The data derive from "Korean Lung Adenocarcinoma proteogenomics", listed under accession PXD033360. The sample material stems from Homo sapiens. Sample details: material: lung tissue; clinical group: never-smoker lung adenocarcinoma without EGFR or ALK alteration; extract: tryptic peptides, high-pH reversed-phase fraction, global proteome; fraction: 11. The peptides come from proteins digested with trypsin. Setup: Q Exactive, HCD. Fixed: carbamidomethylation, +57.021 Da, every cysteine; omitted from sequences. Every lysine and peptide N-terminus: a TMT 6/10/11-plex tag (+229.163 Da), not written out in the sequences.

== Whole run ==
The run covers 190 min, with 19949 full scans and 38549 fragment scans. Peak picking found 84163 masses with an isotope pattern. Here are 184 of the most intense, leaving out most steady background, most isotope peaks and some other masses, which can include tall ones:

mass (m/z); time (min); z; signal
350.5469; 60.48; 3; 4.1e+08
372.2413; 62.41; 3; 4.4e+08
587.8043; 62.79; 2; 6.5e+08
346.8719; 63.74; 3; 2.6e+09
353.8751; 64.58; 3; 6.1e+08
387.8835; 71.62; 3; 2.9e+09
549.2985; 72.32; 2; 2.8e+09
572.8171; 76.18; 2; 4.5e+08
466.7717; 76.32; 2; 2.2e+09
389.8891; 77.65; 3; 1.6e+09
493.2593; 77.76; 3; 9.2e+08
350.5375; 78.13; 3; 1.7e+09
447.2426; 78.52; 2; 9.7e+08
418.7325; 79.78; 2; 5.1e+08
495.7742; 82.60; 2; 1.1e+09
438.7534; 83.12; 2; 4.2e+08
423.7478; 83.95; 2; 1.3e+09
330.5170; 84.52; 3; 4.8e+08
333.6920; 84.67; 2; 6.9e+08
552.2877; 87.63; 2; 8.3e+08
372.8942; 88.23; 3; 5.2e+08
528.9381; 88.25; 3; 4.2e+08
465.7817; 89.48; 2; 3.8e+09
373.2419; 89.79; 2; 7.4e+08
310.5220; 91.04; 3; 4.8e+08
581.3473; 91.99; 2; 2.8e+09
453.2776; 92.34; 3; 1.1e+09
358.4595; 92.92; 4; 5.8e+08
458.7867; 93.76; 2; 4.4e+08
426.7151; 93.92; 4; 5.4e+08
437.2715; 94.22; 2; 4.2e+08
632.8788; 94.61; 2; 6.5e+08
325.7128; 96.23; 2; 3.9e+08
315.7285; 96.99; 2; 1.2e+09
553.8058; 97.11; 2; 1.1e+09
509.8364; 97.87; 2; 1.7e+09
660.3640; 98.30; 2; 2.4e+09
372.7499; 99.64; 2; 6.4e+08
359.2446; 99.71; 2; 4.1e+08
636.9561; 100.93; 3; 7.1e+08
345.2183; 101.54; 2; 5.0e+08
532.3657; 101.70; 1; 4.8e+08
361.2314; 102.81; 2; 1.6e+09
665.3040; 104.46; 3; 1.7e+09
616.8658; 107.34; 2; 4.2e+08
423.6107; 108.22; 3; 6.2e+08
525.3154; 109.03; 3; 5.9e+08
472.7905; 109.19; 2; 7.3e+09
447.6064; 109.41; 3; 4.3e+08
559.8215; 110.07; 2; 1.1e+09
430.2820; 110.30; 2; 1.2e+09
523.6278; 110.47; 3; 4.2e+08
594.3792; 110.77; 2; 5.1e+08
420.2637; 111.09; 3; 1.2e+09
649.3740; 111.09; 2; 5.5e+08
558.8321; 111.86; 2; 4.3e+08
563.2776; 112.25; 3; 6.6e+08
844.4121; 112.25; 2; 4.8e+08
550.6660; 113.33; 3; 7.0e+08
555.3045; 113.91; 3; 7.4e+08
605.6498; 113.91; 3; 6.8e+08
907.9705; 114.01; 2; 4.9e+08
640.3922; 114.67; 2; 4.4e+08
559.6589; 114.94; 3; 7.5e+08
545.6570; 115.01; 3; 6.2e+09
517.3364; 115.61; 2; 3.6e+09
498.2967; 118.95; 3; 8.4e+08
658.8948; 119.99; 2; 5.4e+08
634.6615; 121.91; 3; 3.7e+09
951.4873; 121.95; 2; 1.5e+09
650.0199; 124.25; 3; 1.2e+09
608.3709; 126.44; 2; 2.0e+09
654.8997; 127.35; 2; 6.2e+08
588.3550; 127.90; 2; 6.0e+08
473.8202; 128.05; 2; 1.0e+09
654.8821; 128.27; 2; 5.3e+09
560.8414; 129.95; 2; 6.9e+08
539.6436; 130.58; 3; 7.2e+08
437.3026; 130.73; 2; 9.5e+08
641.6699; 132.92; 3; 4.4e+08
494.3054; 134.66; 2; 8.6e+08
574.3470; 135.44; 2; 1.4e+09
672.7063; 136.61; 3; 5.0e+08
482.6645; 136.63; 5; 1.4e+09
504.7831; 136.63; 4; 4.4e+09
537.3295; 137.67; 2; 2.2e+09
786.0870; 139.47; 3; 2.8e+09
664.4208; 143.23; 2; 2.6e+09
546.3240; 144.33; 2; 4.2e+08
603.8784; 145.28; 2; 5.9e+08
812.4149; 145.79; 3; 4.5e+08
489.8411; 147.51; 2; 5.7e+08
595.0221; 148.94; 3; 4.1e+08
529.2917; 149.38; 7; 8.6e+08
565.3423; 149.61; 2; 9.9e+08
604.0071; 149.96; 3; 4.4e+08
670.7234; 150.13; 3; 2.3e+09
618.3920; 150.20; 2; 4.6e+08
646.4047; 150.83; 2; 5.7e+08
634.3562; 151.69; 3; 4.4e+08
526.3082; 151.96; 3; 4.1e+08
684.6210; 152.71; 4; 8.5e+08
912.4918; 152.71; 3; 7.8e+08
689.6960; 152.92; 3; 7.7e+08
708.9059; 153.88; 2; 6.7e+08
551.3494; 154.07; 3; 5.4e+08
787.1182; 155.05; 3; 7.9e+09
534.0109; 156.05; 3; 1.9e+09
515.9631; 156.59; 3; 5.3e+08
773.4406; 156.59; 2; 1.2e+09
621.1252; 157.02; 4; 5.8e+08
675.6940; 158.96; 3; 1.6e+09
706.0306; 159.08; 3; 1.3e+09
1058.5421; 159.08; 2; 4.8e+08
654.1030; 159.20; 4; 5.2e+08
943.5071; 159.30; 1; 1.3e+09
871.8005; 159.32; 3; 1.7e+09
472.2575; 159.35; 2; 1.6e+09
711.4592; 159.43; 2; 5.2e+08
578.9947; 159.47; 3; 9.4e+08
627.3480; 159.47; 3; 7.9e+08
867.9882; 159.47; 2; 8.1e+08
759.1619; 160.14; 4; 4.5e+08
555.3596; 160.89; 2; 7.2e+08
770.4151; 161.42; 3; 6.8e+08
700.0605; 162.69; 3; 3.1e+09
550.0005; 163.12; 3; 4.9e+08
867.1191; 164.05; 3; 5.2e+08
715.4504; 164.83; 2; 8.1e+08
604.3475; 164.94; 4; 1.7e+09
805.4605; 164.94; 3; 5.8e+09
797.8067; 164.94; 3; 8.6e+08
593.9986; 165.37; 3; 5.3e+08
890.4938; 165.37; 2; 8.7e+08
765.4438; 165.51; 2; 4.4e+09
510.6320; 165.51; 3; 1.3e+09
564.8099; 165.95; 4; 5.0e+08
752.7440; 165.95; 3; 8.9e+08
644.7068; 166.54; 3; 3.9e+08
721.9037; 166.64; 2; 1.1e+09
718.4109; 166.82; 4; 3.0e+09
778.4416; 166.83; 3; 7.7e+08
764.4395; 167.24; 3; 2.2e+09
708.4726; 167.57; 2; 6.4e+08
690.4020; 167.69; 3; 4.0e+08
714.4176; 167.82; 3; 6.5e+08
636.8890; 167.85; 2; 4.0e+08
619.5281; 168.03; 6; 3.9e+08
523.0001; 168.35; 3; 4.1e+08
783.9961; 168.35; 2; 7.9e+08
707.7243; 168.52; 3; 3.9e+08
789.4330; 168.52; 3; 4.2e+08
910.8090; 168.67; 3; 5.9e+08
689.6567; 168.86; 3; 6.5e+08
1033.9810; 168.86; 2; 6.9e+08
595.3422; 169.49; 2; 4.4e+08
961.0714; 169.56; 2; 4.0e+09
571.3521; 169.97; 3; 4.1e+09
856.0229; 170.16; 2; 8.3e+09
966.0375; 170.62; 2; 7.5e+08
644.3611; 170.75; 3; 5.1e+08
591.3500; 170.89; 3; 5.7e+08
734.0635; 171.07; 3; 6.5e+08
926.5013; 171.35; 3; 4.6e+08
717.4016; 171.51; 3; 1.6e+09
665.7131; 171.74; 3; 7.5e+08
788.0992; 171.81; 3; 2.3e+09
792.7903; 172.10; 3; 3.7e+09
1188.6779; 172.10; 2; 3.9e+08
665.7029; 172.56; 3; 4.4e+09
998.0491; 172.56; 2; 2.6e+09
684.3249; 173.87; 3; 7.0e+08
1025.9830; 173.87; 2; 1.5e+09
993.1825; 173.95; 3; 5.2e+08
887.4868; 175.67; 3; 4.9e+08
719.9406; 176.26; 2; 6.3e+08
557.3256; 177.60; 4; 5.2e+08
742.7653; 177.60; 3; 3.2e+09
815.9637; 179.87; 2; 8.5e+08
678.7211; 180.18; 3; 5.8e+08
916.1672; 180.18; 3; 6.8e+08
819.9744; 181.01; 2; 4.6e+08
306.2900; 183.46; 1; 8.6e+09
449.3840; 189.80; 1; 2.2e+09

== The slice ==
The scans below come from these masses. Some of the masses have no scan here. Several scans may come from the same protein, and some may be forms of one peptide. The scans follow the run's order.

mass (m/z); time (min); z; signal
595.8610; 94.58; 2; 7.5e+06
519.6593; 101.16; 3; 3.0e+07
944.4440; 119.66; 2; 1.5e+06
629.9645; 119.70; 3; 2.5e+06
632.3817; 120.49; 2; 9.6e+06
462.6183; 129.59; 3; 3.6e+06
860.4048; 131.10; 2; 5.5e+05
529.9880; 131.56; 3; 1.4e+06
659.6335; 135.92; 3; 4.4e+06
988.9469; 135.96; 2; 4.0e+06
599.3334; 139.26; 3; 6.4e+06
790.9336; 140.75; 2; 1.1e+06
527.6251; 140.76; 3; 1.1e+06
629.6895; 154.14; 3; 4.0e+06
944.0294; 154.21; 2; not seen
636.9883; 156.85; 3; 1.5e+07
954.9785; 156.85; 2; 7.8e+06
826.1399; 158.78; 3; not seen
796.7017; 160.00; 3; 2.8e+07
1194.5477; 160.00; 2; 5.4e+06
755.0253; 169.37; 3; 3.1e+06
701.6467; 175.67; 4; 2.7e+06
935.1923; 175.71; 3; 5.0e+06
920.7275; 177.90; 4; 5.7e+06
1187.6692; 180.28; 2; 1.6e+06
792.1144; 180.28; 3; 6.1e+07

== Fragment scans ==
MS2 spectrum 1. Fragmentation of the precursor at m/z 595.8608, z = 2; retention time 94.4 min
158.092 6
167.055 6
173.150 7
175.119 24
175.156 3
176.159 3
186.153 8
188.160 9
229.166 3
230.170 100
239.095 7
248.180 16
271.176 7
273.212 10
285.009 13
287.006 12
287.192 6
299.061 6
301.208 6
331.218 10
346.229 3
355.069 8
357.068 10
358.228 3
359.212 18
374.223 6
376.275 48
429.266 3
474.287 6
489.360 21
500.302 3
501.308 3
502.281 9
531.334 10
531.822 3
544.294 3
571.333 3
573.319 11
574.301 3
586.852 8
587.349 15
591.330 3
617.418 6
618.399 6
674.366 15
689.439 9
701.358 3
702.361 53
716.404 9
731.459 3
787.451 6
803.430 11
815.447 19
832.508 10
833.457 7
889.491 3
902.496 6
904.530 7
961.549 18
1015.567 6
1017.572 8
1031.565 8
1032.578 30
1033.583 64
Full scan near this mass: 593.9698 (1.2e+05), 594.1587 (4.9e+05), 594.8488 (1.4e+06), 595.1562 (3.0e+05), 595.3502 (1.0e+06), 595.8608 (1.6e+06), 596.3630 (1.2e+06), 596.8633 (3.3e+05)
Candidate: GSQAELK
Probability: 99%
Peak annotations:
  230.17 tag ion
  287.19 b1
  346.23 a2
  374.22 b2
  376.28 y1
  474.29 a3
  489.36 y2
  502.28 b3
  573.32 b4
  586.85 precursor-H2O++
  587.35 precursor-NH3++
  618.40 y3
  674.37 a5
  689.44 y4
  702.36 b5
  787.45 a6
  815.45 b6
  904.53 y6

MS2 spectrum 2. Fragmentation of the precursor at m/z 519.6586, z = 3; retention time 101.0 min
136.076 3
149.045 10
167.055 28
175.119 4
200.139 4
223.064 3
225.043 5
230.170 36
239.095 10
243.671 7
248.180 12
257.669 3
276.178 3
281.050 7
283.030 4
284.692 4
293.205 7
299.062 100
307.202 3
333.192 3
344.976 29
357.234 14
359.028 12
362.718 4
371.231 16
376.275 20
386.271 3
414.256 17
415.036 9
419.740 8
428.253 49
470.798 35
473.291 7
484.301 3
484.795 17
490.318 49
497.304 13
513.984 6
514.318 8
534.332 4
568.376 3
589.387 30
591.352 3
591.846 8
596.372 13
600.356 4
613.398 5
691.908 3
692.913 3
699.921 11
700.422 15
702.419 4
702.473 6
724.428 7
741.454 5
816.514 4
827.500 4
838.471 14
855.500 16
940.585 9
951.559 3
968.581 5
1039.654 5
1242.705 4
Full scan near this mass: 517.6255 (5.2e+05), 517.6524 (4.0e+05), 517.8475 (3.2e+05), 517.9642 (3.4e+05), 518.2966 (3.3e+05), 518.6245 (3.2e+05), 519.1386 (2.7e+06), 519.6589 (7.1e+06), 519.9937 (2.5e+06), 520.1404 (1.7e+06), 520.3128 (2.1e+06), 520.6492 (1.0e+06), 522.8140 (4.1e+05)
Candidate: RQVQNLVNK
Probability: 99%
Peak annotations:
  230.17 tag ion
  257.67 b2++
  307.20 b3++
  362.72 b4-NH3++
  371.23 b4++
  376.28 y1
  386.27 b1
  419.74 b5-NH3++
  428.25 b5++
  473.29 y2-NH3
  484.80 b6++
  490.32 y2
  497.30 b2-NH3
  513.98 precursor-NH3+++
  514.32 precursor-NH3+++ M+1
  534.33 b7++
  589.39 y3
  591.35 b8++
  596.37 b3-NH3
  613.40 b3
  702.47 y4
  724.43 b4-NH3
  741.45 b4
  816.51 y5
  827.50 a5
  838.47 b5-NH3
  855.50 b5
  940.59 a6
  951.56 b6-NH3
  968.58 b6

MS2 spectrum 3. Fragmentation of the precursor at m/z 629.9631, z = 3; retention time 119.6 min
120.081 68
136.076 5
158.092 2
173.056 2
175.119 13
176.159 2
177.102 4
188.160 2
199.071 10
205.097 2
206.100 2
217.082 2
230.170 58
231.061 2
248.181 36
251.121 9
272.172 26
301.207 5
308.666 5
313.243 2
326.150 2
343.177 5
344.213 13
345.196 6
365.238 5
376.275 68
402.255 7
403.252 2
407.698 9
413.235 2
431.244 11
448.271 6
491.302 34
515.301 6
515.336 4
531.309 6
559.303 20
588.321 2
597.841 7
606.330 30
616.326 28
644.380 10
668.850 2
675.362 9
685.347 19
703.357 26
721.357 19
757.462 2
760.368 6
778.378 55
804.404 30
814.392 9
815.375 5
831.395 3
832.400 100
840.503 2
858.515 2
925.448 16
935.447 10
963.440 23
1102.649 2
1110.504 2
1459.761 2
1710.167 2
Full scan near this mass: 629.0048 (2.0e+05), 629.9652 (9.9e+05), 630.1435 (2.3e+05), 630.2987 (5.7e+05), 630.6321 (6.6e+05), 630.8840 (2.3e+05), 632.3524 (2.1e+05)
Candidate: NSQGSEMFGDDDK
Probability: 99%
Peak annotations:
  120.08 F immonium
  173.06 int(GD)
  177.10 int(FG-CO)
  199.07 int(SE-H2O)
  205.10 int(FG)
  217.08 int(SE)
  230.17 tag ion
  231.06 int(DD)
  344.21 b1
  376.28 y1
  403.25 a2
  413.24 b2-H2O
  431.24 b2
  491.30 y2
  531.31 a3
  559.30 b3
  588.32 y3-H2O
  606.33 y3
  616.33 b4
  675.36 a5
  685.35 b5-H2O
  703.36 b5
  721.36 y4
  760.37 y5-H2O
  778.38 y5
  804.40 a6
  814.39 b6-H2O
  815.38 b6-NH3
  832.40 b6
  925.45 y6
  935.45 a7
  963.44 b7
  1110.50 b8

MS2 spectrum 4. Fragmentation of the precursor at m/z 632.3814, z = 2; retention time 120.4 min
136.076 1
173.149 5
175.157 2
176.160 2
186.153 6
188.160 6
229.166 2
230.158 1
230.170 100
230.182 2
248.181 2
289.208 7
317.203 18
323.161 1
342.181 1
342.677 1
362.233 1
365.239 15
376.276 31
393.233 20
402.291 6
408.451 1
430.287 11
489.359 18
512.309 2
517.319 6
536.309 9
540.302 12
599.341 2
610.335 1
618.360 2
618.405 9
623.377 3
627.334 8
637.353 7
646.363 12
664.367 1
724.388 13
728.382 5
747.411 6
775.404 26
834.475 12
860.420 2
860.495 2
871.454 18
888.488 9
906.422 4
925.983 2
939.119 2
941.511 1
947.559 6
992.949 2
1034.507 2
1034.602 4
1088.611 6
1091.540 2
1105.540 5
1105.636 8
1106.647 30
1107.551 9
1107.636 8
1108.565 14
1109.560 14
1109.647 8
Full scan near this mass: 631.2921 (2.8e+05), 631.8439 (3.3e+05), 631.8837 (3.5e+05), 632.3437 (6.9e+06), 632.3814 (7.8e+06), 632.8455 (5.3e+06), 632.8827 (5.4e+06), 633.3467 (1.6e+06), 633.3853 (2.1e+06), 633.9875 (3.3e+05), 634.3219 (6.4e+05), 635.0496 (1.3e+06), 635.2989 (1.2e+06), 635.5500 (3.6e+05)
Candidate: SLSEEIK
Probability: 95%
Peak annotations:
  230.17 tag ion
  289.21 a1
  317.20 b1
  376.28 y1
  402.29 a2
  430.29 b2
  489.36 y2
  517.32 b3
  618.41 y3
  623.38 precursor-H2O++
  646.36 b4
  747.41 a5
  775.40 b5
  834.48 y5
  860.50 a6
  888.49 b6
  947.56 y6

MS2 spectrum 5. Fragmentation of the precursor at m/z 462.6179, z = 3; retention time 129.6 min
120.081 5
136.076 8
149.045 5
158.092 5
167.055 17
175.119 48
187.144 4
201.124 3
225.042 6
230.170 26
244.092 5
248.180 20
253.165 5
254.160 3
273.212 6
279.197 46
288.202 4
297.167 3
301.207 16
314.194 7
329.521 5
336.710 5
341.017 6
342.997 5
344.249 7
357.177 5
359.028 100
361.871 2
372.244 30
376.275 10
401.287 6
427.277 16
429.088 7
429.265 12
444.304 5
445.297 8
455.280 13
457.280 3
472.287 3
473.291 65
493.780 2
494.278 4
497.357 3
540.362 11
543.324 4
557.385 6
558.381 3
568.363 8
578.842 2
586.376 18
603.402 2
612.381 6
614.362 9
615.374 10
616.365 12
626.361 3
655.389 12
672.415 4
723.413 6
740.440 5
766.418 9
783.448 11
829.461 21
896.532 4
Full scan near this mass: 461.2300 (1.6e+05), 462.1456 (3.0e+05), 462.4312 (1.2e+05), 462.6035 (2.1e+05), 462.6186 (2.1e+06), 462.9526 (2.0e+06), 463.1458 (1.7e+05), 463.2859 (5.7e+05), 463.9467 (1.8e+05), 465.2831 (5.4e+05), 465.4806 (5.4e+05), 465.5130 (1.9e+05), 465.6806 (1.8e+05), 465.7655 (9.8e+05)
Candidate: AATLQDIIRR
Probability: 99%
Peak annotations:
  158.09 y1-NH3
  175.12 y1
  230.17 tag ion
  244.09 int(QD)
  273.21 a1
  279.20 y4++
  301.21 b1
  314.19 y2-NH3
  336.71 y5++
  344.25 a2
  357.18 int(LQD)
  372.24 b2
  427.28 y3-NH3
  444.30 y3
  445.30 a3
  455.28 b3-H2O
  457.28 y7++
  473.29 b3
  540.36 y4-NH3
  543.32 y9++
  557.39 y4
  558.38 a4
  568.36 b4-H2O
  586.38 b4
  655.39 y5-NH3
  672.42 y5
  783.45 y6-NH3
  829.46 b6
  896.53 y7-NH3

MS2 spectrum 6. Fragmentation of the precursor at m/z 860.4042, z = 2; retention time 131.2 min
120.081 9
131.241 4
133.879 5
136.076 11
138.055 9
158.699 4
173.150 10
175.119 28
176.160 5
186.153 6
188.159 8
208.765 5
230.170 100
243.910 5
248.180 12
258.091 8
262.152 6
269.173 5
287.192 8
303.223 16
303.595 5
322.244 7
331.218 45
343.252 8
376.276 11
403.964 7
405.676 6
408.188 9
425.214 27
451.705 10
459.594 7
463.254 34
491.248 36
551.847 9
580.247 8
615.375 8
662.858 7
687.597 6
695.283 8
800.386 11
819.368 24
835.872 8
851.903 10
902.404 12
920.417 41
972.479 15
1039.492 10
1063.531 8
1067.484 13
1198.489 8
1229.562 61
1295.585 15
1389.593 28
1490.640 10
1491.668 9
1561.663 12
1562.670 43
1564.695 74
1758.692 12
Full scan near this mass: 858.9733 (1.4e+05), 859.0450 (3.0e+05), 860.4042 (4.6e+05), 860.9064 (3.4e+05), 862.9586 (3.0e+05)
Candidate: TCPCATFVEYSR
Probability: 99%
Peak annotations:
  120.08 F immonium
  136.08 Y immonium
  175.12 y1
  230.17 tag ion
  258.09 int(CP)
  262.15 y2
  303.22 a1
  331.22 b1
  408.19 y3-NH3
  425.21 y3
  463.25 a2
  491.25 b2
  800.39 y6
  819.37 b5
  902.40 b6-H2O
  920.42 b6
  972.48 y8
  1039.49 a7
  1067.48 b7
  1229.56 y10
  1295.59 b9
  1389.59 y11

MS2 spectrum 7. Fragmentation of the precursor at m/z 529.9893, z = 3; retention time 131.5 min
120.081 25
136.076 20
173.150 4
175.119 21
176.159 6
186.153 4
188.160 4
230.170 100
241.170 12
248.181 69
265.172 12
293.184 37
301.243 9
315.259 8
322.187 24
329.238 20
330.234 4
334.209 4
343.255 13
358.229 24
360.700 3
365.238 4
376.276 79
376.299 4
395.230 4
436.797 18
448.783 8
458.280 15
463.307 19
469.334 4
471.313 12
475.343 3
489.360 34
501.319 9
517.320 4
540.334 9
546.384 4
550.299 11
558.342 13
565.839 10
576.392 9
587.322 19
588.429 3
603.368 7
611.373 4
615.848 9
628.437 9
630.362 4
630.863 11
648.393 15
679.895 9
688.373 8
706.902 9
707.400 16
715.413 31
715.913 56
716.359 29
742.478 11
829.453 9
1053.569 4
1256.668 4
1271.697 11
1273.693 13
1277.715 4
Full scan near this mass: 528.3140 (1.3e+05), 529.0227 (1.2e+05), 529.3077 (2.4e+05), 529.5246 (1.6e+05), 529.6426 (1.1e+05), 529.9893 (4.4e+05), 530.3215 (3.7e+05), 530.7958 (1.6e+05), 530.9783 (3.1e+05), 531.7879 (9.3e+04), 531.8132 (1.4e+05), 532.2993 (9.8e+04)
Candidate: VEEELNRLK
Probability: 99%
Peak annotations:
  230.17 tag ion
  301.24 a1
  329.24 b1
  376.28 y1
  436.80 y5++
  458.28 b2
  489.36 y2
  501.32 y6++
  550.30 b7++
  565.84 y7++
  587.32 b3
  628.44 y3-NH3
  630.36 y8++
  688.37 a4
  716.36 b4
  742.48 y4-NH3
  829.45 b5

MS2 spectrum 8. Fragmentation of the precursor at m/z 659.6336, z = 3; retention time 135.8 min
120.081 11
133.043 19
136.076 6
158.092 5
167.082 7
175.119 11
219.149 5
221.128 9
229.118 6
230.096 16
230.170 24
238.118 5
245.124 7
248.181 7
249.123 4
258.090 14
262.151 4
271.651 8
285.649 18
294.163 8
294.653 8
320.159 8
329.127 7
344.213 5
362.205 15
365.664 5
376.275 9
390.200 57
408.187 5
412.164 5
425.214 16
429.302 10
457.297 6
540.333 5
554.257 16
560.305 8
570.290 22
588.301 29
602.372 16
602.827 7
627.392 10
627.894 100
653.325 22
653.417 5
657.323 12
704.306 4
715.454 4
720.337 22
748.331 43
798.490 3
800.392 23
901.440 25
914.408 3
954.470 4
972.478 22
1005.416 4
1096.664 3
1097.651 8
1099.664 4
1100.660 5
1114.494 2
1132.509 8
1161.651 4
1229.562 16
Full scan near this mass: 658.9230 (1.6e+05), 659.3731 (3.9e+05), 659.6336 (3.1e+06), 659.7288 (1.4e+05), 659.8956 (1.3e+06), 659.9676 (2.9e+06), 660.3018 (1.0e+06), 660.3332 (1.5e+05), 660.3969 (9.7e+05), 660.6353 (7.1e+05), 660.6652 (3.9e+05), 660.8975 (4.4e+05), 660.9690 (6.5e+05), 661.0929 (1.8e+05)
Compared with scan 6, this peptide measures about 257.09 Da heavier. Recurring here: that scan's y1, y2, y3, y6, y8 and y10. Shifted by that mass: that scan's b1 to 588.30 (b3 here), b2 to 748.33 (b4 here).
Candidate: CPTCPCATFVEYSR
Probability: 99%
Peak annotations:
  120.08 F immonium
  133.04 C(cam) immonium
  136.08 Y immonium
  158.09 y1-NH3
  175.12 y1
  221.13 int(TF-CO)
  229.12 int(VE)
  230.10 int(CP-CO)
  230.17 tag ion
  245.12 y2-NH3
  249.12 int(TF)
  258.09 int(CP)
  262.15 y2
  320.16 int(ATF)
  329.13 int(PCA)
  362.21 a1
  390.20 b1
  408.19 y3-NH3
  425.21 y3
  554.26 y4
  560.31 a3
  570.29 b3-H2O
  588.30 b3
  653.33 y5
  720.34 a4
  748.33 b4
  800.39 y6
  901.44 y7
  954.47 y8-H2O
  972.48 y8
  1005.42 b6
  1114.49 y9-H2O
  1132.51 y9
  1229.56 y10

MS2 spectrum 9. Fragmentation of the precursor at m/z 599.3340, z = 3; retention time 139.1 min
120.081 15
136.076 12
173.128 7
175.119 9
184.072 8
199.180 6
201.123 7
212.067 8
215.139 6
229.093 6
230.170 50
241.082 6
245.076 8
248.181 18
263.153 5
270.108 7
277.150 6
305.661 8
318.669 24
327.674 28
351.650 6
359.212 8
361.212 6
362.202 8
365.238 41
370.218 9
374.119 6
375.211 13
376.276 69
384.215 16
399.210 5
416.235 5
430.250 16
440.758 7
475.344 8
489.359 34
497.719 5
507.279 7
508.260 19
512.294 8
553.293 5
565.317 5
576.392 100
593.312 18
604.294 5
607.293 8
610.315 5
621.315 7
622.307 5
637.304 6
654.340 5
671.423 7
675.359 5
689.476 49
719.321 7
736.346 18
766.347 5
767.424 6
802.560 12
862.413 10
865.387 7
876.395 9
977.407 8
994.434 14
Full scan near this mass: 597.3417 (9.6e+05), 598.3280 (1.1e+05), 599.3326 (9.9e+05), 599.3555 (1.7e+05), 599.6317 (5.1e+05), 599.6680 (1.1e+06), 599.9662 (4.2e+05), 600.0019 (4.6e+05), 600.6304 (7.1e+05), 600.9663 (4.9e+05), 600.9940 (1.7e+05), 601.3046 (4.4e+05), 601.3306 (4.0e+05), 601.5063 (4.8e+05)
Candidate: NNYDEEIISLK
Probability: 99%
Peak annotations:
  136.08 Y immonium
  230.17 tag ion
  374.12 int(DEE)
  376.28 y1
  489.36 y2
  576.39 y3
  604.29 b3-NH3
  621.32 b3
  689.48 y4
  719.32 b4-NH3
  736.35 b4
  802.56 y5
  865.39 b5
  977.41 b6-NH3
  994.43 b6

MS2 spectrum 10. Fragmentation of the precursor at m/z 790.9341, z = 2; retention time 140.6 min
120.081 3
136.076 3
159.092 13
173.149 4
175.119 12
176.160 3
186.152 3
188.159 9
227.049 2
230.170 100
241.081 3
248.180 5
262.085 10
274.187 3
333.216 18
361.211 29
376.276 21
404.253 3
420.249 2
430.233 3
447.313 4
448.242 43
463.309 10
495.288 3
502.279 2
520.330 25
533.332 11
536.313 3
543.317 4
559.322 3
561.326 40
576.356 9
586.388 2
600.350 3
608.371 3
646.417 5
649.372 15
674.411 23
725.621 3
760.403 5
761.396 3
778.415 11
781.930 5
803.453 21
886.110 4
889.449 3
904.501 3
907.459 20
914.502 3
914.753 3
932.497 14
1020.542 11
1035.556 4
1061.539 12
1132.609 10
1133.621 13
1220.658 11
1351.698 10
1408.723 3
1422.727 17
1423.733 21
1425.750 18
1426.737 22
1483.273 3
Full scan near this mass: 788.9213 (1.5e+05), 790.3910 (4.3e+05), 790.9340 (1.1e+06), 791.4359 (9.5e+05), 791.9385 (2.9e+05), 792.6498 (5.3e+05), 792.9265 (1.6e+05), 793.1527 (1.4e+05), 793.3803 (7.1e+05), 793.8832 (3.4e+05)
Candidate: MSLIEEEGSK
Probability: 99%
Peak annotations:
  230.17 tag ion
  333.22 a1
  361.21 b1
  376.28 y1
  420.25 a2
  430.23 b2-H2O
  448.24 b2
  463.31 y2
  520.33 y3
  533.33 a3
  543.32 b3-H2O
  561.33 b3
  646.42 a4
  649.37 y4
  674.41 b4
  760.40 y5-H2O
  761.40 y5-NH3
  778.42 y5
  781.93 precursor-H2O++
  803.45 b5
  889.45 y6-H2O
  904.50 a6
  907.46 y6
  932.50 b6
  1020.54 y7
  1061.54 b7
  1133.62 y8
  1220.66 y9

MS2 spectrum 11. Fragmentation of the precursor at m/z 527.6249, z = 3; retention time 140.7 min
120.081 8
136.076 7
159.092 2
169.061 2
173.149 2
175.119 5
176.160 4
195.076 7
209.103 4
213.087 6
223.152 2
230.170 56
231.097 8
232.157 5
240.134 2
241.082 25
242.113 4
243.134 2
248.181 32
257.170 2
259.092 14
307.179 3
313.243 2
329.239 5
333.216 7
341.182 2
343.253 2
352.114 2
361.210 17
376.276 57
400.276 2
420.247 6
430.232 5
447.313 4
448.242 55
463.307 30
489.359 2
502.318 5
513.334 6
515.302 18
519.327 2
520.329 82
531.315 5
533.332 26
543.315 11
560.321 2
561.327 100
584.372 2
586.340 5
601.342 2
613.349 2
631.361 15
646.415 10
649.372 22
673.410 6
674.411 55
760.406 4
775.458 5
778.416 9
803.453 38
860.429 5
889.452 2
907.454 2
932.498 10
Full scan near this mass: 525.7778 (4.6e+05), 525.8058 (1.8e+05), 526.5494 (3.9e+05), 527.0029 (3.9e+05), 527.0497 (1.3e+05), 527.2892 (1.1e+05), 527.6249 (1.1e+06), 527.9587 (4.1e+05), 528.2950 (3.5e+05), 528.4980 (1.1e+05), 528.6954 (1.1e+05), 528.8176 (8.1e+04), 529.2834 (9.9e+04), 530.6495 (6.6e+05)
Same neutral mass as scan 10, at another charge and at about the same time. Shared peaks include scan 10's b5, b6, y1, y2, y3, y4, y5 and y6.
Candidate: MSLIEEEGSK
Probability: 99%
Peak annotations:
  223.15 y2-H2O++
  230.17 tag ion
  231.10 int(EE-CO)
  232.16 y2++
  241.08 int(EE-H2O)
  243.13 int(IE)
  259.09 int(EE)
  333.22 a1
  361.21 b1
  376.28 y1
  420.25 a2
  430.23 b2-H2O
  448.24 b2
  463.31 y2
  502.32 y3-H2O
  520.33 y3
  533.33 a3
  543.32 b3-H2O
  561.33 b3
  631.36 y4-H2O
  646.42 a4
  649.37 y4
  674.41 b4
  760.41 y5-H2O
  775.46 a5
  778.42 y5
  803.45 b5
  889.45 y6-H2O
  907.45 y6
  932.50 b6

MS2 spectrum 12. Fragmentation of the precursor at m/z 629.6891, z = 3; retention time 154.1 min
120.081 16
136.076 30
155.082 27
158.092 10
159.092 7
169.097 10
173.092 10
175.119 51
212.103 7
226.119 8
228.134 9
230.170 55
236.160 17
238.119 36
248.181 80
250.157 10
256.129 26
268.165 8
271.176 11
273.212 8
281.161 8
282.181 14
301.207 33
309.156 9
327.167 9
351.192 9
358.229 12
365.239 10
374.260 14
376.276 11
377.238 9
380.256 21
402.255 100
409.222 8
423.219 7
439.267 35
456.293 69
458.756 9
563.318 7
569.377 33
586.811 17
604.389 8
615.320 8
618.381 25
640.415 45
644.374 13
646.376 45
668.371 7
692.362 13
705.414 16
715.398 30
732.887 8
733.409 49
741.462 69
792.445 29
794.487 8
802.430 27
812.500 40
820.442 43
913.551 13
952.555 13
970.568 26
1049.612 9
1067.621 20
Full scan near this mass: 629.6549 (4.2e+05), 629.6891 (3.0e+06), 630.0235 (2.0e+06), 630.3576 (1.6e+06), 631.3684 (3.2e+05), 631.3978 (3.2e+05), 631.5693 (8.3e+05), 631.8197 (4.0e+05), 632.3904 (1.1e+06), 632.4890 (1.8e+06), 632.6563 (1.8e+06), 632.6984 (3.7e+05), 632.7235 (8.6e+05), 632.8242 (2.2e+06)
Candidate: ATPFSSPGTATALPALR
Probability: 99%
Peak annotations:
  120.08 F immonium
  155.08 int(PG)
  158.09 y1-NH3
  169.10 int(PA)
  173.09 int(TA)
  175.12 y1
  230.17 tag ion
  238.12 int(PGT-H2O)
  256.13 int(PGT)
  271.18 y2-NH3
  273.21 a1
  282.18 int(ALP)
  301.21 b1
  327.17 int(PGTA)
  374.26 a2
  402.26 b2
  439.27 y4-NH3
  456.29 y4
  569.38 y5
  618.38 a4
  640.42 y6
  646.38 b4
  705.41 a5
  715.40 b5-H2O
  733.41 b5
  741.46 y7
  792.45 a6
  794.49 y8-H2O
  802.43 b6-H2O
  812.50 y8
  820.44 b6
  913.55 y9
  952.56 y10-H2O
  970.57 y10
  1049.61 y11-H2O
  1067.62 y11

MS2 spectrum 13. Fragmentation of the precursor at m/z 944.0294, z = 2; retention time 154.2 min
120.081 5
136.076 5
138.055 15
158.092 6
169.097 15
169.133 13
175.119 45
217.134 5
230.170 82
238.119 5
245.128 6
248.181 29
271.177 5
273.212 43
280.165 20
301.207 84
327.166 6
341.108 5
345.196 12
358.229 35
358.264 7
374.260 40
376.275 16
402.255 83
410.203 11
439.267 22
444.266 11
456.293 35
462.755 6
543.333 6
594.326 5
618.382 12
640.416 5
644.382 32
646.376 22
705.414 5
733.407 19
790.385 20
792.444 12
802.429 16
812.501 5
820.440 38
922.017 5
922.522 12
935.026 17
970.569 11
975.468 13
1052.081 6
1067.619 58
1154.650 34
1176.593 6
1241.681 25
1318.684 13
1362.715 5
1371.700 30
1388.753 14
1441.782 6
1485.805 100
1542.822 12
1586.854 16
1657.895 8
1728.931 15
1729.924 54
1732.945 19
The same neutral mass as scan 12, in a different charge state and at about the same time. The peaks in common include scan 12's b5, b6, y1, y4, y6, y8, y10 and y11.
Candidate: ATPFSSPGTATALPALR
Probability: 99%
Peak annotations:
  120.08 F immonium
  158.09 y1-NH3
  169.10 int(PA)
  175.12 y1
  217.13 int(PF-CO)
  230.17 tag ion
  245.13 int(PF)
  271.18 y2-NH3
  273.21 a1
  301.21 b1
  327.17 int(PGTA)
  374.26 a2
  402.26 b2
  439.27 y4-NH3
  456.29 y4
  618.38 a4
  640.42 y6
  646.38 b4
  705.41 a5
  733.41 b5
  792.44 a6
  802.43 b6-H2O
  812.50 y8
  820.44 b6
  935.03 precursor-H2O++
  970.57 y10
  1067.62 y11
  1154.65 y12
  1241.68 y13
  1318.68 b12
  1388.75 y14
  1485.81 y15
  1586.85 y16

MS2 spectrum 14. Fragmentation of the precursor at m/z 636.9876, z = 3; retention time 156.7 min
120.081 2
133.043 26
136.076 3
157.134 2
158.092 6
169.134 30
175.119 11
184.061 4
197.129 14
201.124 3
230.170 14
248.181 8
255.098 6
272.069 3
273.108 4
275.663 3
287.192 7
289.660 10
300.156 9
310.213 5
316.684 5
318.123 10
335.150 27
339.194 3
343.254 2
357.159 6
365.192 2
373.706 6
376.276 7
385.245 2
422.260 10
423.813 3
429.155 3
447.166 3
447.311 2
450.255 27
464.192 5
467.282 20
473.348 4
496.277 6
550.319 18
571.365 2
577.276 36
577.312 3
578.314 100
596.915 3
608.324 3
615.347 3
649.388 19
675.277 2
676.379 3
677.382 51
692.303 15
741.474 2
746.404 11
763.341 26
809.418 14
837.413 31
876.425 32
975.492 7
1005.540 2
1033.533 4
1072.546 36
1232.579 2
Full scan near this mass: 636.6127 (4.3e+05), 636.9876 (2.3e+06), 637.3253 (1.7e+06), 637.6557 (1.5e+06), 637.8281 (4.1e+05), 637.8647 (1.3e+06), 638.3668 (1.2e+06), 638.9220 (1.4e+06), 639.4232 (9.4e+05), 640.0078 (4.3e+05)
Candidate: GYQVCPVLADIECR
Probability: 99%
Peak annotations:
  133.04 C(cam) immonium
  136.08 Y immonium
  158.09 y1-NH3
  169.13 int(PV-CO)
  175.12 y1
  197.13 int(PV)
  230.17 tag ion
  287.19 b1
  300.16 int(LAD)
  310.21 int(PVL)
  318.12 y2-NH3
  335.15 y2
  357.16 int(VCP)
  422.26 a2
  447.17 y3-NH3
  450.26 b2
  464.19 y3
  496.28 int(PVLAD)
  550.32 a3
  577.28 y4
  578.31 b3
  649.39 a4
  675.28 y5-NH3
  677.38 b4
  692.30 y5
  763.34 y6
  809.42 a5
  837.41 b5
  876.43 y7
  975.49 y8
  1005.54 a7
  1033.53 b7
  1072.55 y9
  1232.58 y10

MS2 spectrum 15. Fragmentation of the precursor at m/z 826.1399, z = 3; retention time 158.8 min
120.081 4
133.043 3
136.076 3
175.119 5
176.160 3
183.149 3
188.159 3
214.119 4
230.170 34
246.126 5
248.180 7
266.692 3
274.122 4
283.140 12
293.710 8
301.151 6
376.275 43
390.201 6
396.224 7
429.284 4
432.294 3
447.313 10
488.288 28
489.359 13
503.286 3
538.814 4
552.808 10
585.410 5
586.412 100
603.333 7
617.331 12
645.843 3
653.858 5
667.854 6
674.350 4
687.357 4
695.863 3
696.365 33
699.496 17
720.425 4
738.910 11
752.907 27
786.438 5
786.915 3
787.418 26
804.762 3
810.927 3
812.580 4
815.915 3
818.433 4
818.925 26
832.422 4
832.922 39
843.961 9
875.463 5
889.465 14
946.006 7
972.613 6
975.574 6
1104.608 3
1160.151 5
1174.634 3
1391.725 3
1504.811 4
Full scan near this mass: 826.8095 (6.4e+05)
Candidate: CIKDEETGLCLLPLK
Probability: 99%
Peak annotations:
  133.04 C(cam) immonium
  230.17 tag ion
  246.13 int(LC-CO)
  274.12 int(LC)
  293.71 y3++
  376.28 y1
  390.20 b1
  488.29 b4++
  489.36 y2
  503.29 b2
  552.81 b5++
  586.41 y3
  617.33 b6++
  667.85 b7++
  687.36 b8-H2O++
  696.37 b8++
  699.50 y4
  752.91 b9++
  812.58 y5
  832.92 b10++
  889.47 b11++
  946.01 b12++
  972.61 y6
  975.57 b4
  1104.61 b5
  1391.73 b8
  1504.81 b9

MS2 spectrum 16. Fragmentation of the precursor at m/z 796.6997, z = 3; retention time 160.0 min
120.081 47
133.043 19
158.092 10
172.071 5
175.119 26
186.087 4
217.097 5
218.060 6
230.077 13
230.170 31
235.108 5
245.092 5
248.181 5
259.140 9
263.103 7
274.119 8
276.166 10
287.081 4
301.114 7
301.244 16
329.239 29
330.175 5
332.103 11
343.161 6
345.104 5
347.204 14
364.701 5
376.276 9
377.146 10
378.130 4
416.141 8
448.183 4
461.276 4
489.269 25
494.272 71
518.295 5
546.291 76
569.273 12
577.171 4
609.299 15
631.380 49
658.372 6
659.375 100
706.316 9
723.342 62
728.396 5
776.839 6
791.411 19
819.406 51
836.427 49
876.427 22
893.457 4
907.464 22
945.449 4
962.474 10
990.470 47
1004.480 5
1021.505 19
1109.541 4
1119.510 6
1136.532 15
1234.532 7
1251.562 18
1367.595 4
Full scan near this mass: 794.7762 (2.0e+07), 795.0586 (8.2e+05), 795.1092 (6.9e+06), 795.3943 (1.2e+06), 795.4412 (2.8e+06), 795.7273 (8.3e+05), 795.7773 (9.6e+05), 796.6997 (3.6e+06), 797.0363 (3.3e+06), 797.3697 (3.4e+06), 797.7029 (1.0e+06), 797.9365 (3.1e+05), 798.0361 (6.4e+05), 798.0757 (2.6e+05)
Candidate: VCGLCGNFDDNAINDFATR
Probability: 99%
Peak annotations:
  120.08 F immonium
  133.04 C(cam) immonium
  158.09 y1-NH3
  172.07 int(GN)
  175.12 y1
  186.09 int(NA)
  218.06 int(CG)
  230.08 int(DN)
  230.17 tag ion
  235.11 int(FD-CO)
  259.14 y2-NH3
  263.10 int(FD)
  276.17 y2
  301.11 int(DNA)
  301.24 a1
  329.24 b1
  330.18 y3-NH3
  332.10 int(CGN)
  343.16 int(IND)
  345.10 int(DDN)
  347.20 y3
  377.15 int(NFD)
  378.13 int(FDD)
  416.14 int(DDNA)
  448.18 int(NDFA)
  461.28 a2
  489.27 b2
  494.27 y4
  518.30 a3
  546.29 b3
  609.30 y5
  631.38 a4
  659.38 b4
  706.32 y6-NH3
  723.34 y6
  776.84 y14-NH3++
  791.41 a5
  819.41 b5
  836.43 y7
  876.43 b6
  907.46 y8
  962.47 a7
  990.47 b7
  1004.48 y9-NH3
  1021.51 y9
  1136.53 y10
  1251.56 y11
  1367.60 b10

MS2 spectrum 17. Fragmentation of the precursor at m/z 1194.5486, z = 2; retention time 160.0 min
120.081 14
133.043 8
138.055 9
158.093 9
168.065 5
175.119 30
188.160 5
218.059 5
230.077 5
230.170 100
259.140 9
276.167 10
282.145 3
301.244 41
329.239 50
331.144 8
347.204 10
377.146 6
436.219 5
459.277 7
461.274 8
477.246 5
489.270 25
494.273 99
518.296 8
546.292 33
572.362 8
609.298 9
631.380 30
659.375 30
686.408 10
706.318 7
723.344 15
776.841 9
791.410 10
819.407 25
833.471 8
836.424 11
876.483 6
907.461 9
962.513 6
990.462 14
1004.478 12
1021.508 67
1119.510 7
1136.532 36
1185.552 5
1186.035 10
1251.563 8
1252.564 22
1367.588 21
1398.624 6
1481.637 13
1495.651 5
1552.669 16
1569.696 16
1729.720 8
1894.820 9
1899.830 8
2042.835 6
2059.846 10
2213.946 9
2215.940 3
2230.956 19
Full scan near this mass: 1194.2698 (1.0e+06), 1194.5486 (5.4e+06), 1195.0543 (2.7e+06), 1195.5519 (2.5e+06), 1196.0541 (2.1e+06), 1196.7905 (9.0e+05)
The same neutral mass as scan 16, in a different charge state and at about the same time. Recurring here: that scan's y4, y5, y6, y7, y8, y9, y10 and y11.
Candidate: VCGLCGNFDDNAINDFATR
Probability: 99%
Peak annotations:
  120.08 F immonium
  133.04 C(cam) immonium
  158.09 y1-NH3
  175.12 y1
  218.06 int(CG)
  230.08 int(DN)
  230.17 tag ion
  259.14 y2-NH3
  276.17 y2
  301.24 a1
  329.24 b1
  331.14 int(CGL)
  347.20 y3
  377.15 int(NFD)
  461.27 a2
  477.25 y4-NH3
  489.27 b2
  494.27 y4
  518.30 a3
  546.29 b3
  609.30 y5
  631.38 a4
  659.38 b4
  706.32 y6-NH3
  723.34 y6
  776.84 y14-NH3++
  791.41 a5
  819.41 b5
  836.42 y7
  907.46 y8
  990.46 b7
  1004.48 y9-NH3
  1021.51 y9
  1136.53 y10
  1185.55 precursor-H2O++
  1186.04 precursor-NH3++
  1251.56 y11
  1252.56 b9
  1367.59 b10
  1398.62 y12
  1481.64 b11
  1495.65 y13-NH3
  1552.67 b12
  1569.70 y14
  1729.72 y15
  1894.82 b15
  1899.83 y17
  2042.84 y18-NH3
  2059.85 y18

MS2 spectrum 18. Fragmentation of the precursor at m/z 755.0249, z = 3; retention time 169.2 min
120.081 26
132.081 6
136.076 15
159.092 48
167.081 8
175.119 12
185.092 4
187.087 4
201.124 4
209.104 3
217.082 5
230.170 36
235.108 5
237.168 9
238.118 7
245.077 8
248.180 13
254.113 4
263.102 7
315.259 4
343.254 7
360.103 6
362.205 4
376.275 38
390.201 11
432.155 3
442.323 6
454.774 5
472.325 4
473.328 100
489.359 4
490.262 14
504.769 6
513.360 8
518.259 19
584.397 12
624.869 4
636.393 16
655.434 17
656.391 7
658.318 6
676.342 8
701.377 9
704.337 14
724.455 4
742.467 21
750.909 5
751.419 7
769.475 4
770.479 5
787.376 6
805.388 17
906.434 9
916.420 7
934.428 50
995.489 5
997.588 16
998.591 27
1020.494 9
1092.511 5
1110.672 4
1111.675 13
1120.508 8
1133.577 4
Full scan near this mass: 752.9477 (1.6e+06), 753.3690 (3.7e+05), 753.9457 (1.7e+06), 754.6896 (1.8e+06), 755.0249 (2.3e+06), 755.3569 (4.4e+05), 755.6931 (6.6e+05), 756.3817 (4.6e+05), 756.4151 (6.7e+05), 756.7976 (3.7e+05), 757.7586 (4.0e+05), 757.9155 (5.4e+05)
Candidate: CQWTEWFDEDYPK selected as M+1
Probability: 99%
Peak annotations:
  120.08 F immonium
  136.08 Y immonium
  159.09 W immonium
  217.08 int(DE-CO)
  230.17 tag ion
  235.11 int(FD-CO)
  237.17 y2++
  245.08 int(DE)
  263.10 int(FD)
  360.10 int(DED)
  362.21 a1
  376.28 y1
  390.20 b1
  473.33 y2
  490.26 a2
  518.26 b2
  636.39 y3
  676.34 a3
  704.34 b3
  751.42 y4
  787.38 b4-H2O
  805.39 b4
  906.43 a5
  916.42 b5-H2O
  934.43 b5
  995.49 y6
  1092.51 a6
  1120.51 b6

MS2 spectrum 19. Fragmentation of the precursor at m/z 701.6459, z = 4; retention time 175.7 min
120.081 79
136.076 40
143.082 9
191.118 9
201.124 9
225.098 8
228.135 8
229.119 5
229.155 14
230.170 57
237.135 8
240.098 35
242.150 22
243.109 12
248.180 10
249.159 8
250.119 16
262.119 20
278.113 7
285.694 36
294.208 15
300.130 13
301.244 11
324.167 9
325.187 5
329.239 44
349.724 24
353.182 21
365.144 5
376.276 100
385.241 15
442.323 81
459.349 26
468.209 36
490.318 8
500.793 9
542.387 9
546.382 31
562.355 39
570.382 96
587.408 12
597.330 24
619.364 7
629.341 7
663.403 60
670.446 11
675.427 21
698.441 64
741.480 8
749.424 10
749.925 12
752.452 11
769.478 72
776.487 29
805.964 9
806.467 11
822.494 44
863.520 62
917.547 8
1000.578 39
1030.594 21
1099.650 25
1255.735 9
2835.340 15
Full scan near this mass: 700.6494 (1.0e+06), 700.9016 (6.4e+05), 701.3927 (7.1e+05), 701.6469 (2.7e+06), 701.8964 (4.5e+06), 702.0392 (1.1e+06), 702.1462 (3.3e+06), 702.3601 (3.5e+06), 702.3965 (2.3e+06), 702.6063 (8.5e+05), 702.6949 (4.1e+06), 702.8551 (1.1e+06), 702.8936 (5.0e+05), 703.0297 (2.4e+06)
Candidate: VLQQAFNYLNQGVVHSITWK
Probability: 99%
Peak annotations:
  120.08 F immonium
  136.08 Y immonium
  201.12 int(SI)
  225.10 int(HS)
  228.14 int(LN)
  230.17 tag ion
  237.14 int(VH)
  242.15 int(LQ)
  243.11 int(NQ)
  250.12 int(NY-CO)
  262.12 int(FN)
  278.11 int(NY)
  300.13 int(NQG)
  301.24 a1
  324.17 int(VHS)
  329.24 b1
  376.28 y1
  442.32 b2
  500.79 y6++
  542.39 a3
  562.36 y2
  570.38 b3
  619.36 y9-H2O++
  663.40 y3
  670.45 a4
  698.44 b4
  741.48 a5
  749.42 y11++
  749.93 y11++ M+1
  752.45 b5-NH3
  769.48 b5
  776.49 y4
  805.96 y12++
  806.47 y12++ M+1
  863.52 y5
  1000.58 y6
  1030.59 b7
  1099.65 y7
  1255.74 y9

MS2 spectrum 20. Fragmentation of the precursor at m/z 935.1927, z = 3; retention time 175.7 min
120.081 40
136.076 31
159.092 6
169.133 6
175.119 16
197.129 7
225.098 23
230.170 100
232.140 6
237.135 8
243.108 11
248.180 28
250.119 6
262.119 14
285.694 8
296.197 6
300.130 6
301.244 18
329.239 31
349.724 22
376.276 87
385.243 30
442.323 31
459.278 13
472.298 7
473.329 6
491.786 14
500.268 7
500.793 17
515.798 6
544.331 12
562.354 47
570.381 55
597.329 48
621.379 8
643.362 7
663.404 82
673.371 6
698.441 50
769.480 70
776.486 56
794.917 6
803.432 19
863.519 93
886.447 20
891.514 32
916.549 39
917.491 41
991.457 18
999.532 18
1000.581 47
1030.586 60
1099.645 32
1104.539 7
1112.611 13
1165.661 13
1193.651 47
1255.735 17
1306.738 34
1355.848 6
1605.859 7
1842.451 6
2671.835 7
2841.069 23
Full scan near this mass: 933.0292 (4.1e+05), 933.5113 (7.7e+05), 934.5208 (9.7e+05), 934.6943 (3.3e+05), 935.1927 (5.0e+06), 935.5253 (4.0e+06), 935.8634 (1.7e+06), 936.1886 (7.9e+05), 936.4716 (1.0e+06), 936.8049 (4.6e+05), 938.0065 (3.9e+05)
The same neutral mass as scan 19, in a different charge state and at about the same time. Recurring here: scan 19's y2, y3, y4, y5, y6, y6++, y7 and y9.
Candidate: VLQQAFNYLNQGVVHSITWK
Probability: 99%
Peak annotations:
  120.08 F immonium
  136.08 Y immonium
  159.09 W immonium
  225.10 int(HS)
  230.17 tag ion
  237.14 int(VH)
  243.11 int(NQ)
  262.12 int(FN)
  300.13 int(NQG)
  301.24 a1
  329.24 b1
  376.28 y1
  442.32 b2
  491.79 y6-H2O++
  500.79 y6++
  562.35 y2
  570.38 b3
  663.40 y3
  698.44 b4
  769.48 b5
  776.49 y4
  863.52 y5
  916.55 b6
  1000.58 y6
  1030.59 b7
  1099.65 y7
  1112.61 b18-H2O++
  1165.66 a8
  1193.65 b8
  1255.74 y9
  1306.74 b9
  1605.86 b12

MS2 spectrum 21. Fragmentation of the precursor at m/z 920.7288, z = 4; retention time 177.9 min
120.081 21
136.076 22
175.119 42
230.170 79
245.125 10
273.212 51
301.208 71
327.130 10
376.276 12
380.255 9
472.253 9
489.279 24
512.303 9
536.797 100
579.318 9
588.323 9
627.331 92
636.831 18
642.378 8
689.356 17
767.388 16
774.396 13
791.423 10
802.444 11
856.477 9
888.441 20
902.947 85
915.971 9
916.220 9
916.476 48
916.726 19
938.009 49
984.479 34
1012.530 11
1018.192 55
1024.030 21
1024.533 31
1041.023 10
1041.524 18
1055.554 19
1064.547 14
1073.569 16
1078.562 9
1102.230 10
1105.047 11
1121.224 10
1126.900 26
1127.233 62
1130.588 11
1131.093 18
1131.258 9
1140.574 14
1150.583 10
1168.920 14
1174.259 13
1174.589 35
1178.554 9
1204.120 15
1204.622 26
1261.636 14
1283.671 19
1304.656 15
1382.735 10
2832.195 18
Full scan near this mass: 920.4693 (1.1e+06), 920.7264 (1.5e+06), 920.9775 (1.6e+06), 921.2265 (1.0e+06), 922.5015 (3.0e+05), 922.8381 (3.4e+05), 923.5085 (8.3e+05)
Candidate: APNDFNLRDFNVGDYIQAVLDRNLAENISR selected as M+1
Probability: 99%
Peak annotations:
  120.08 F immonium
  136.08 Y immonium
  175.12 y1
  230.17 tag ion
  245.13 y2-NH3
  273.21 a1
  301.21 b1
  327.13 int(PND)
  472.25 y4-NH3
  489.28 y4
  512.30 b3
  536.80 y9++
  579.32 b8++
  627.33 b4
  636.83 b9++
  689.36 y6
  767.39 b11++
  774.40 b5
  791.42 y14-NH3++
  802.44 y7
  856.48 y15++
  888.44 b6
  902.95 b14++
  915.97 precursor-H2O++++
  916.22 precursor-NH3++++
  916.48 precursor-NH3++++ M+1
  916.73 precursor-NH3++++ M+2
  938.01 y16++
  984.48 b15++
  1018.19 y26+++
  1024.03 y18++
  1024.53 y18++ M+1
  1041.02 b16++
  1041.52 b16++ M+1
  1055.55 y9-NH3
  1073.57 y19++
  1102.23 b27+++
  1105.05 b17++
  1126.90 y29+++
  1127.23 y29+++ M+1
  1130.59 y20++
  1131.09 y20++ M+1
  1140.57 b18++
  1168.92 b29+++
  1204.12 y21++
  1204.62 y21++ M+1
  1261.64 y22++
  1283.67 y11-NH3
  1382.74 y12-NH3

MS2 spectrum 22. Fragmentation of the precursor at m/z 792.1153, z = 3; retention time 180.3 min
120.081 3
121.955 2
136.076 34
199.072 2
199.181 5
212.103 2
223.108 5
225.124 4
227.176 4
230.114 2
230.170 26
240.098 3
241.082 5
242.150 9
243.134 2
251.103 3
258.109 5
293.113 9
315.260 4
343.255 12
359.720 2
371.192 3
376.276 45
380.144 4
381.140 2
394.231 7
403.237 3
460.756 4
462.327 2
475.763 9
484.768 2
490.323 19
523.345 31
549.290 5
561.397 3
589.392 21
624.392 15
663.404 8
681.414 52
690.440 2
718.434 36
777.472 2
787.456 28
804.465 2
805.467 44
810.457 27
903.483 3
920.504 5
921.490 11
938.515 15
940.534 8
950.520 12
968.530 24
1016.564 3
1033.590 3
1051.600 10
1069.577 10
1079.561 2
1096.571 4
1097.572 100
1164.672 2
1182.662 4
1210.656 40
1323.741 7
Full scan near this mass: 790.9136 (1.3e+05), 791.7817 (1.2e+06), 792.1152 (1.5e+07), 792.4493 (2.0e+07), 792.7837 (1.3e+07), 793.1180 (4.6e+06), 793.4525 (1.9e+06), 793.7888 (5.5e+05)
Candidate: LFVESYELILQEGTFK
Probability: 99%
Peak annotations:
  120.08 F immonium
  136.08 Y immonium
  199.18 int(LI-CO)
  223.11 int(SY-CO)
  225.12 int(EL-H2O)
  227.18 int(LI)
  230.11 int(QE-CO)
  230.17 tag ion
  240.10 int(QE-H2O)
  242.15 int(LQ)
  243.13 int(EL)
  251.10 int(SY)
  258.11 int(QE)
  293.11 int(YE)
  315.26 a1
  343.26 b1
  371.19 int(LQE)
  376.28 y1
  380.14 int(ESY)
  460.76 y6-H2O++
  462.33 a2
  490.32 b2
  523.35 y2
  561.40 a3
  589.39 b3
  624.39 y3
  663.40 y4-H2O
  681.41 y4
  690.44 a4
  718.43 b4
  777.47 a5
  787.46 b5-H2O
  805.47 b5
  810.46 y5
  920.50 y6-H2O
  921.49 y6-NH3
  938.52 y6
  940.53 a6
  950.52 b6-H2O
  968.53 b6
  1033.59 y7-H2O
  1051.60 y7
  1069.58 a7
  1079.56 b7-H2O
  1097.57 b7
  1182.66 a8
  1210.66 b8
  1323.74 b9

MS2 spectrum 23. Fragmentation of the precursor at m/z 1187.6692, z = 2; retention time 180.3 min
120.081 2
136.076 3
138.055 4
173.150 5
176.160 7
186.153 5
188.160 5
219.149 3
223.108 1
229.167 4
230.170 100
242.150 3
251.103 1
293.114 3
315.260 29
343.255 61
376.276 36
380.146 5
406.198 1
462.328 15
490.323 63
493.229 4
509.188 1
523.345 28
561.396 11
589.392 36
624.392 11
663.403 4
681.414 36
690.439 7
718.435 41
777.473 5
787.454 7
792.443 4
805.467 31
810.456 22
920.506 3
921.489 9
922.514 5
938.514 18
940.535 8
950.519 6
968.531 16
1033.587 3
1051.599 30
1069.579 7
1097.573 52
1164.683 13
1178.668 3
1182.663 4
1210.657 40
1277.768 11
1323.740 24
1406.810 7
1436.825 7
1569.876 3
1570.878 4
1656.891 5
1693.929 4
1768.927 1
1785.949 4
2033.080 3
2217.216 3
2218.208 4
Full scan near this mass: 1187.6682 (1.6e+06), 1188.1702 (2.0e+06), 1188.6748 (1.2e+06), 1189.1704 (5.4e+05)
Same neutral mass as scan 22, at another charge and at about the same time. Recurring here: scan 22's b9, y1, y2, y3, y4, y5, y6 and y7.
Candidate: LFVESYELILQEGTFK
Probability: 99%
Peak annotations:
  120.08 F immonium
  136.08 Y immonium
  223.11 int(SY-CO)
  230.17 tag ion
  242.15 int(LQ)
  251.10 int(SY)
  293.11 int(YE)
  315.26 a1
  343.26 b1
  376.28 y1
  380.15 int(ESY)
  406.20 int(YEL)
  462.33 a2
  490.32 b2
  493.23 int(SYEL)
  509.19 int(ESYE)
  523.35 y2
  561.40 a3
  589.39 b3
  624.39 y3
  663.40 y4-H2O
  681.41 y4
  690.44 a4
  718.44 b4
  777.47 a5
  787.45 b5-H2O
  792.44 y5-H2O
  805.47 b5
  810.46 y5
  920.51 y6-H2O
  921.49 y6-NH3
  938.51 y6
  940.54 a6
  950.52 b6-H2O
  968.53 b6
  1033.59 y7-H2O
  1051.60 y7
  1069.58 a7
  1097.57 b7
  1164.68 y8
  1178.67 precursor-H2O++
  1182.66 a8
  1210.66 b8
  1277.77 y9
  1323.74 b9
  1406.81 y10
  1436.83 b10
  1569.88 y11
  1570.88 y11 M+1
  1656.89 y12
  1693.93 b12
  1768.93 y13-NH3
  1785.95 y13

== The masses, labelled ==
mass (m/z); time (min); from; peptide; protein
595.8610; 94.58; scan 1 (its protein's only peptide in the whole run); GSQAELK; RNF181 (rests on one peptide)
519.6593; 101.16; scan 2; RQVQNLVNK; DSP
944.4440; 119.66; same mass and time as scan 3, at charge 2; NSQGSEMFGDDDK; DSP
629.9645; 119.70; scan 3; NSQGSEMFGDDDK; DSP
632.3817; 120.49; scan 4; SLSEEIK; DSP (or a close relative)
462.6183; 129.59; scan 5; AATLQDIIRR; PYGL (or a close relative)
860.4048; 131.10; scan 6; TCPCATFVEYSR; MUC5B
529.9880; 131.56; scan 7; VEEELNRLK; DSP
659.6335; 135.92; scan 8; CPTCPCATFVEYSR; MUC5B
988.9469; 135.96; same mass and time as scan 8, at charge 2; CPTCPCATFVEYSR; MUC5B
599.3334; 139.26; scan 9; NNYDEEIISLK; DSP
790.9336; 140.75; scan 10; MSLIEEEGSK; PYGL
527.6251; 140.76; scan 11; MSLIEEEGSK; PYGL
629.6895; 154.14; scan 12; ATPFSSPGTATALPALR; MUC5B
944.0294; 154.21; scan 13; ATPFSSPGTATALPALR; MUC5B
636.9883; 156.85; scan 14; GYQVCPVLADIECR; MUC5B
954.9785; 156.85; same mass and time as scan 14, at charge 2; GYQVCPVLADIECR; MUC5B
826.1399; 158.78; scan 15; CIKDEETGLCLLPLK; DSP
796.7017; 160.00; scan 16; VCGLCGNFDDNAINDFATR; MUC5B
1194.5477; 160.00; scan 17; VCGLCGNFDDNAINDFATR; MUC5B
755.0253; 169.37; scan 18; CQWTEWFDEDYPK selected as M+1; MUC5B
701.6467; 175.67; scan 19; VLQQAFNYLNQGVVHSITWK; IPO8
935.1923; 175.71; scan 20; VLQQAFNYLNQGVVHSITWK; IPO8
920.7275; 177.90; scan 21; APNDFNLRDFNVGDYIQAVLDRNLAENISR selected as M+1; PYGL
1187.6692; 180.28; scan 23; LFVESYELILQEGTFK; MUC5B
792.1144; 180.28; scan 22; LFVESYELILQEGTFK; MUC5B

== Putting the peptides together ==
- Scans 2, 3, 4, 7, 9 and 15: 6 peptides of Desmoplakin (DSP, P15924). These scans cover residues 433-441, 593-605, 1353-1363, 1404-1410, 1573-1581 and 2433-2447 of its 2871 residues. 1 of the peptides could also come from a close relative.
- Scans 5, 10, 11 and 21: 3 peptides of Glycogen phosphorylase, liver form (PYGL, P06737). These scans cover residues 249-278, 302-311 and 429-438 of its 847 residues. 1 of the peptides could also come from a close relative.
- Scans 6, 8, 12, 13, 14, 16, 17, 18, 22 and 23: 7 peptides of Mucin-5B (MUC5B, Q9HC84). These scans cover residues 294-307, 957-972, 1022-1040, 1368-1381, 1507-1519 and 2510-2526 of its 5762 residues.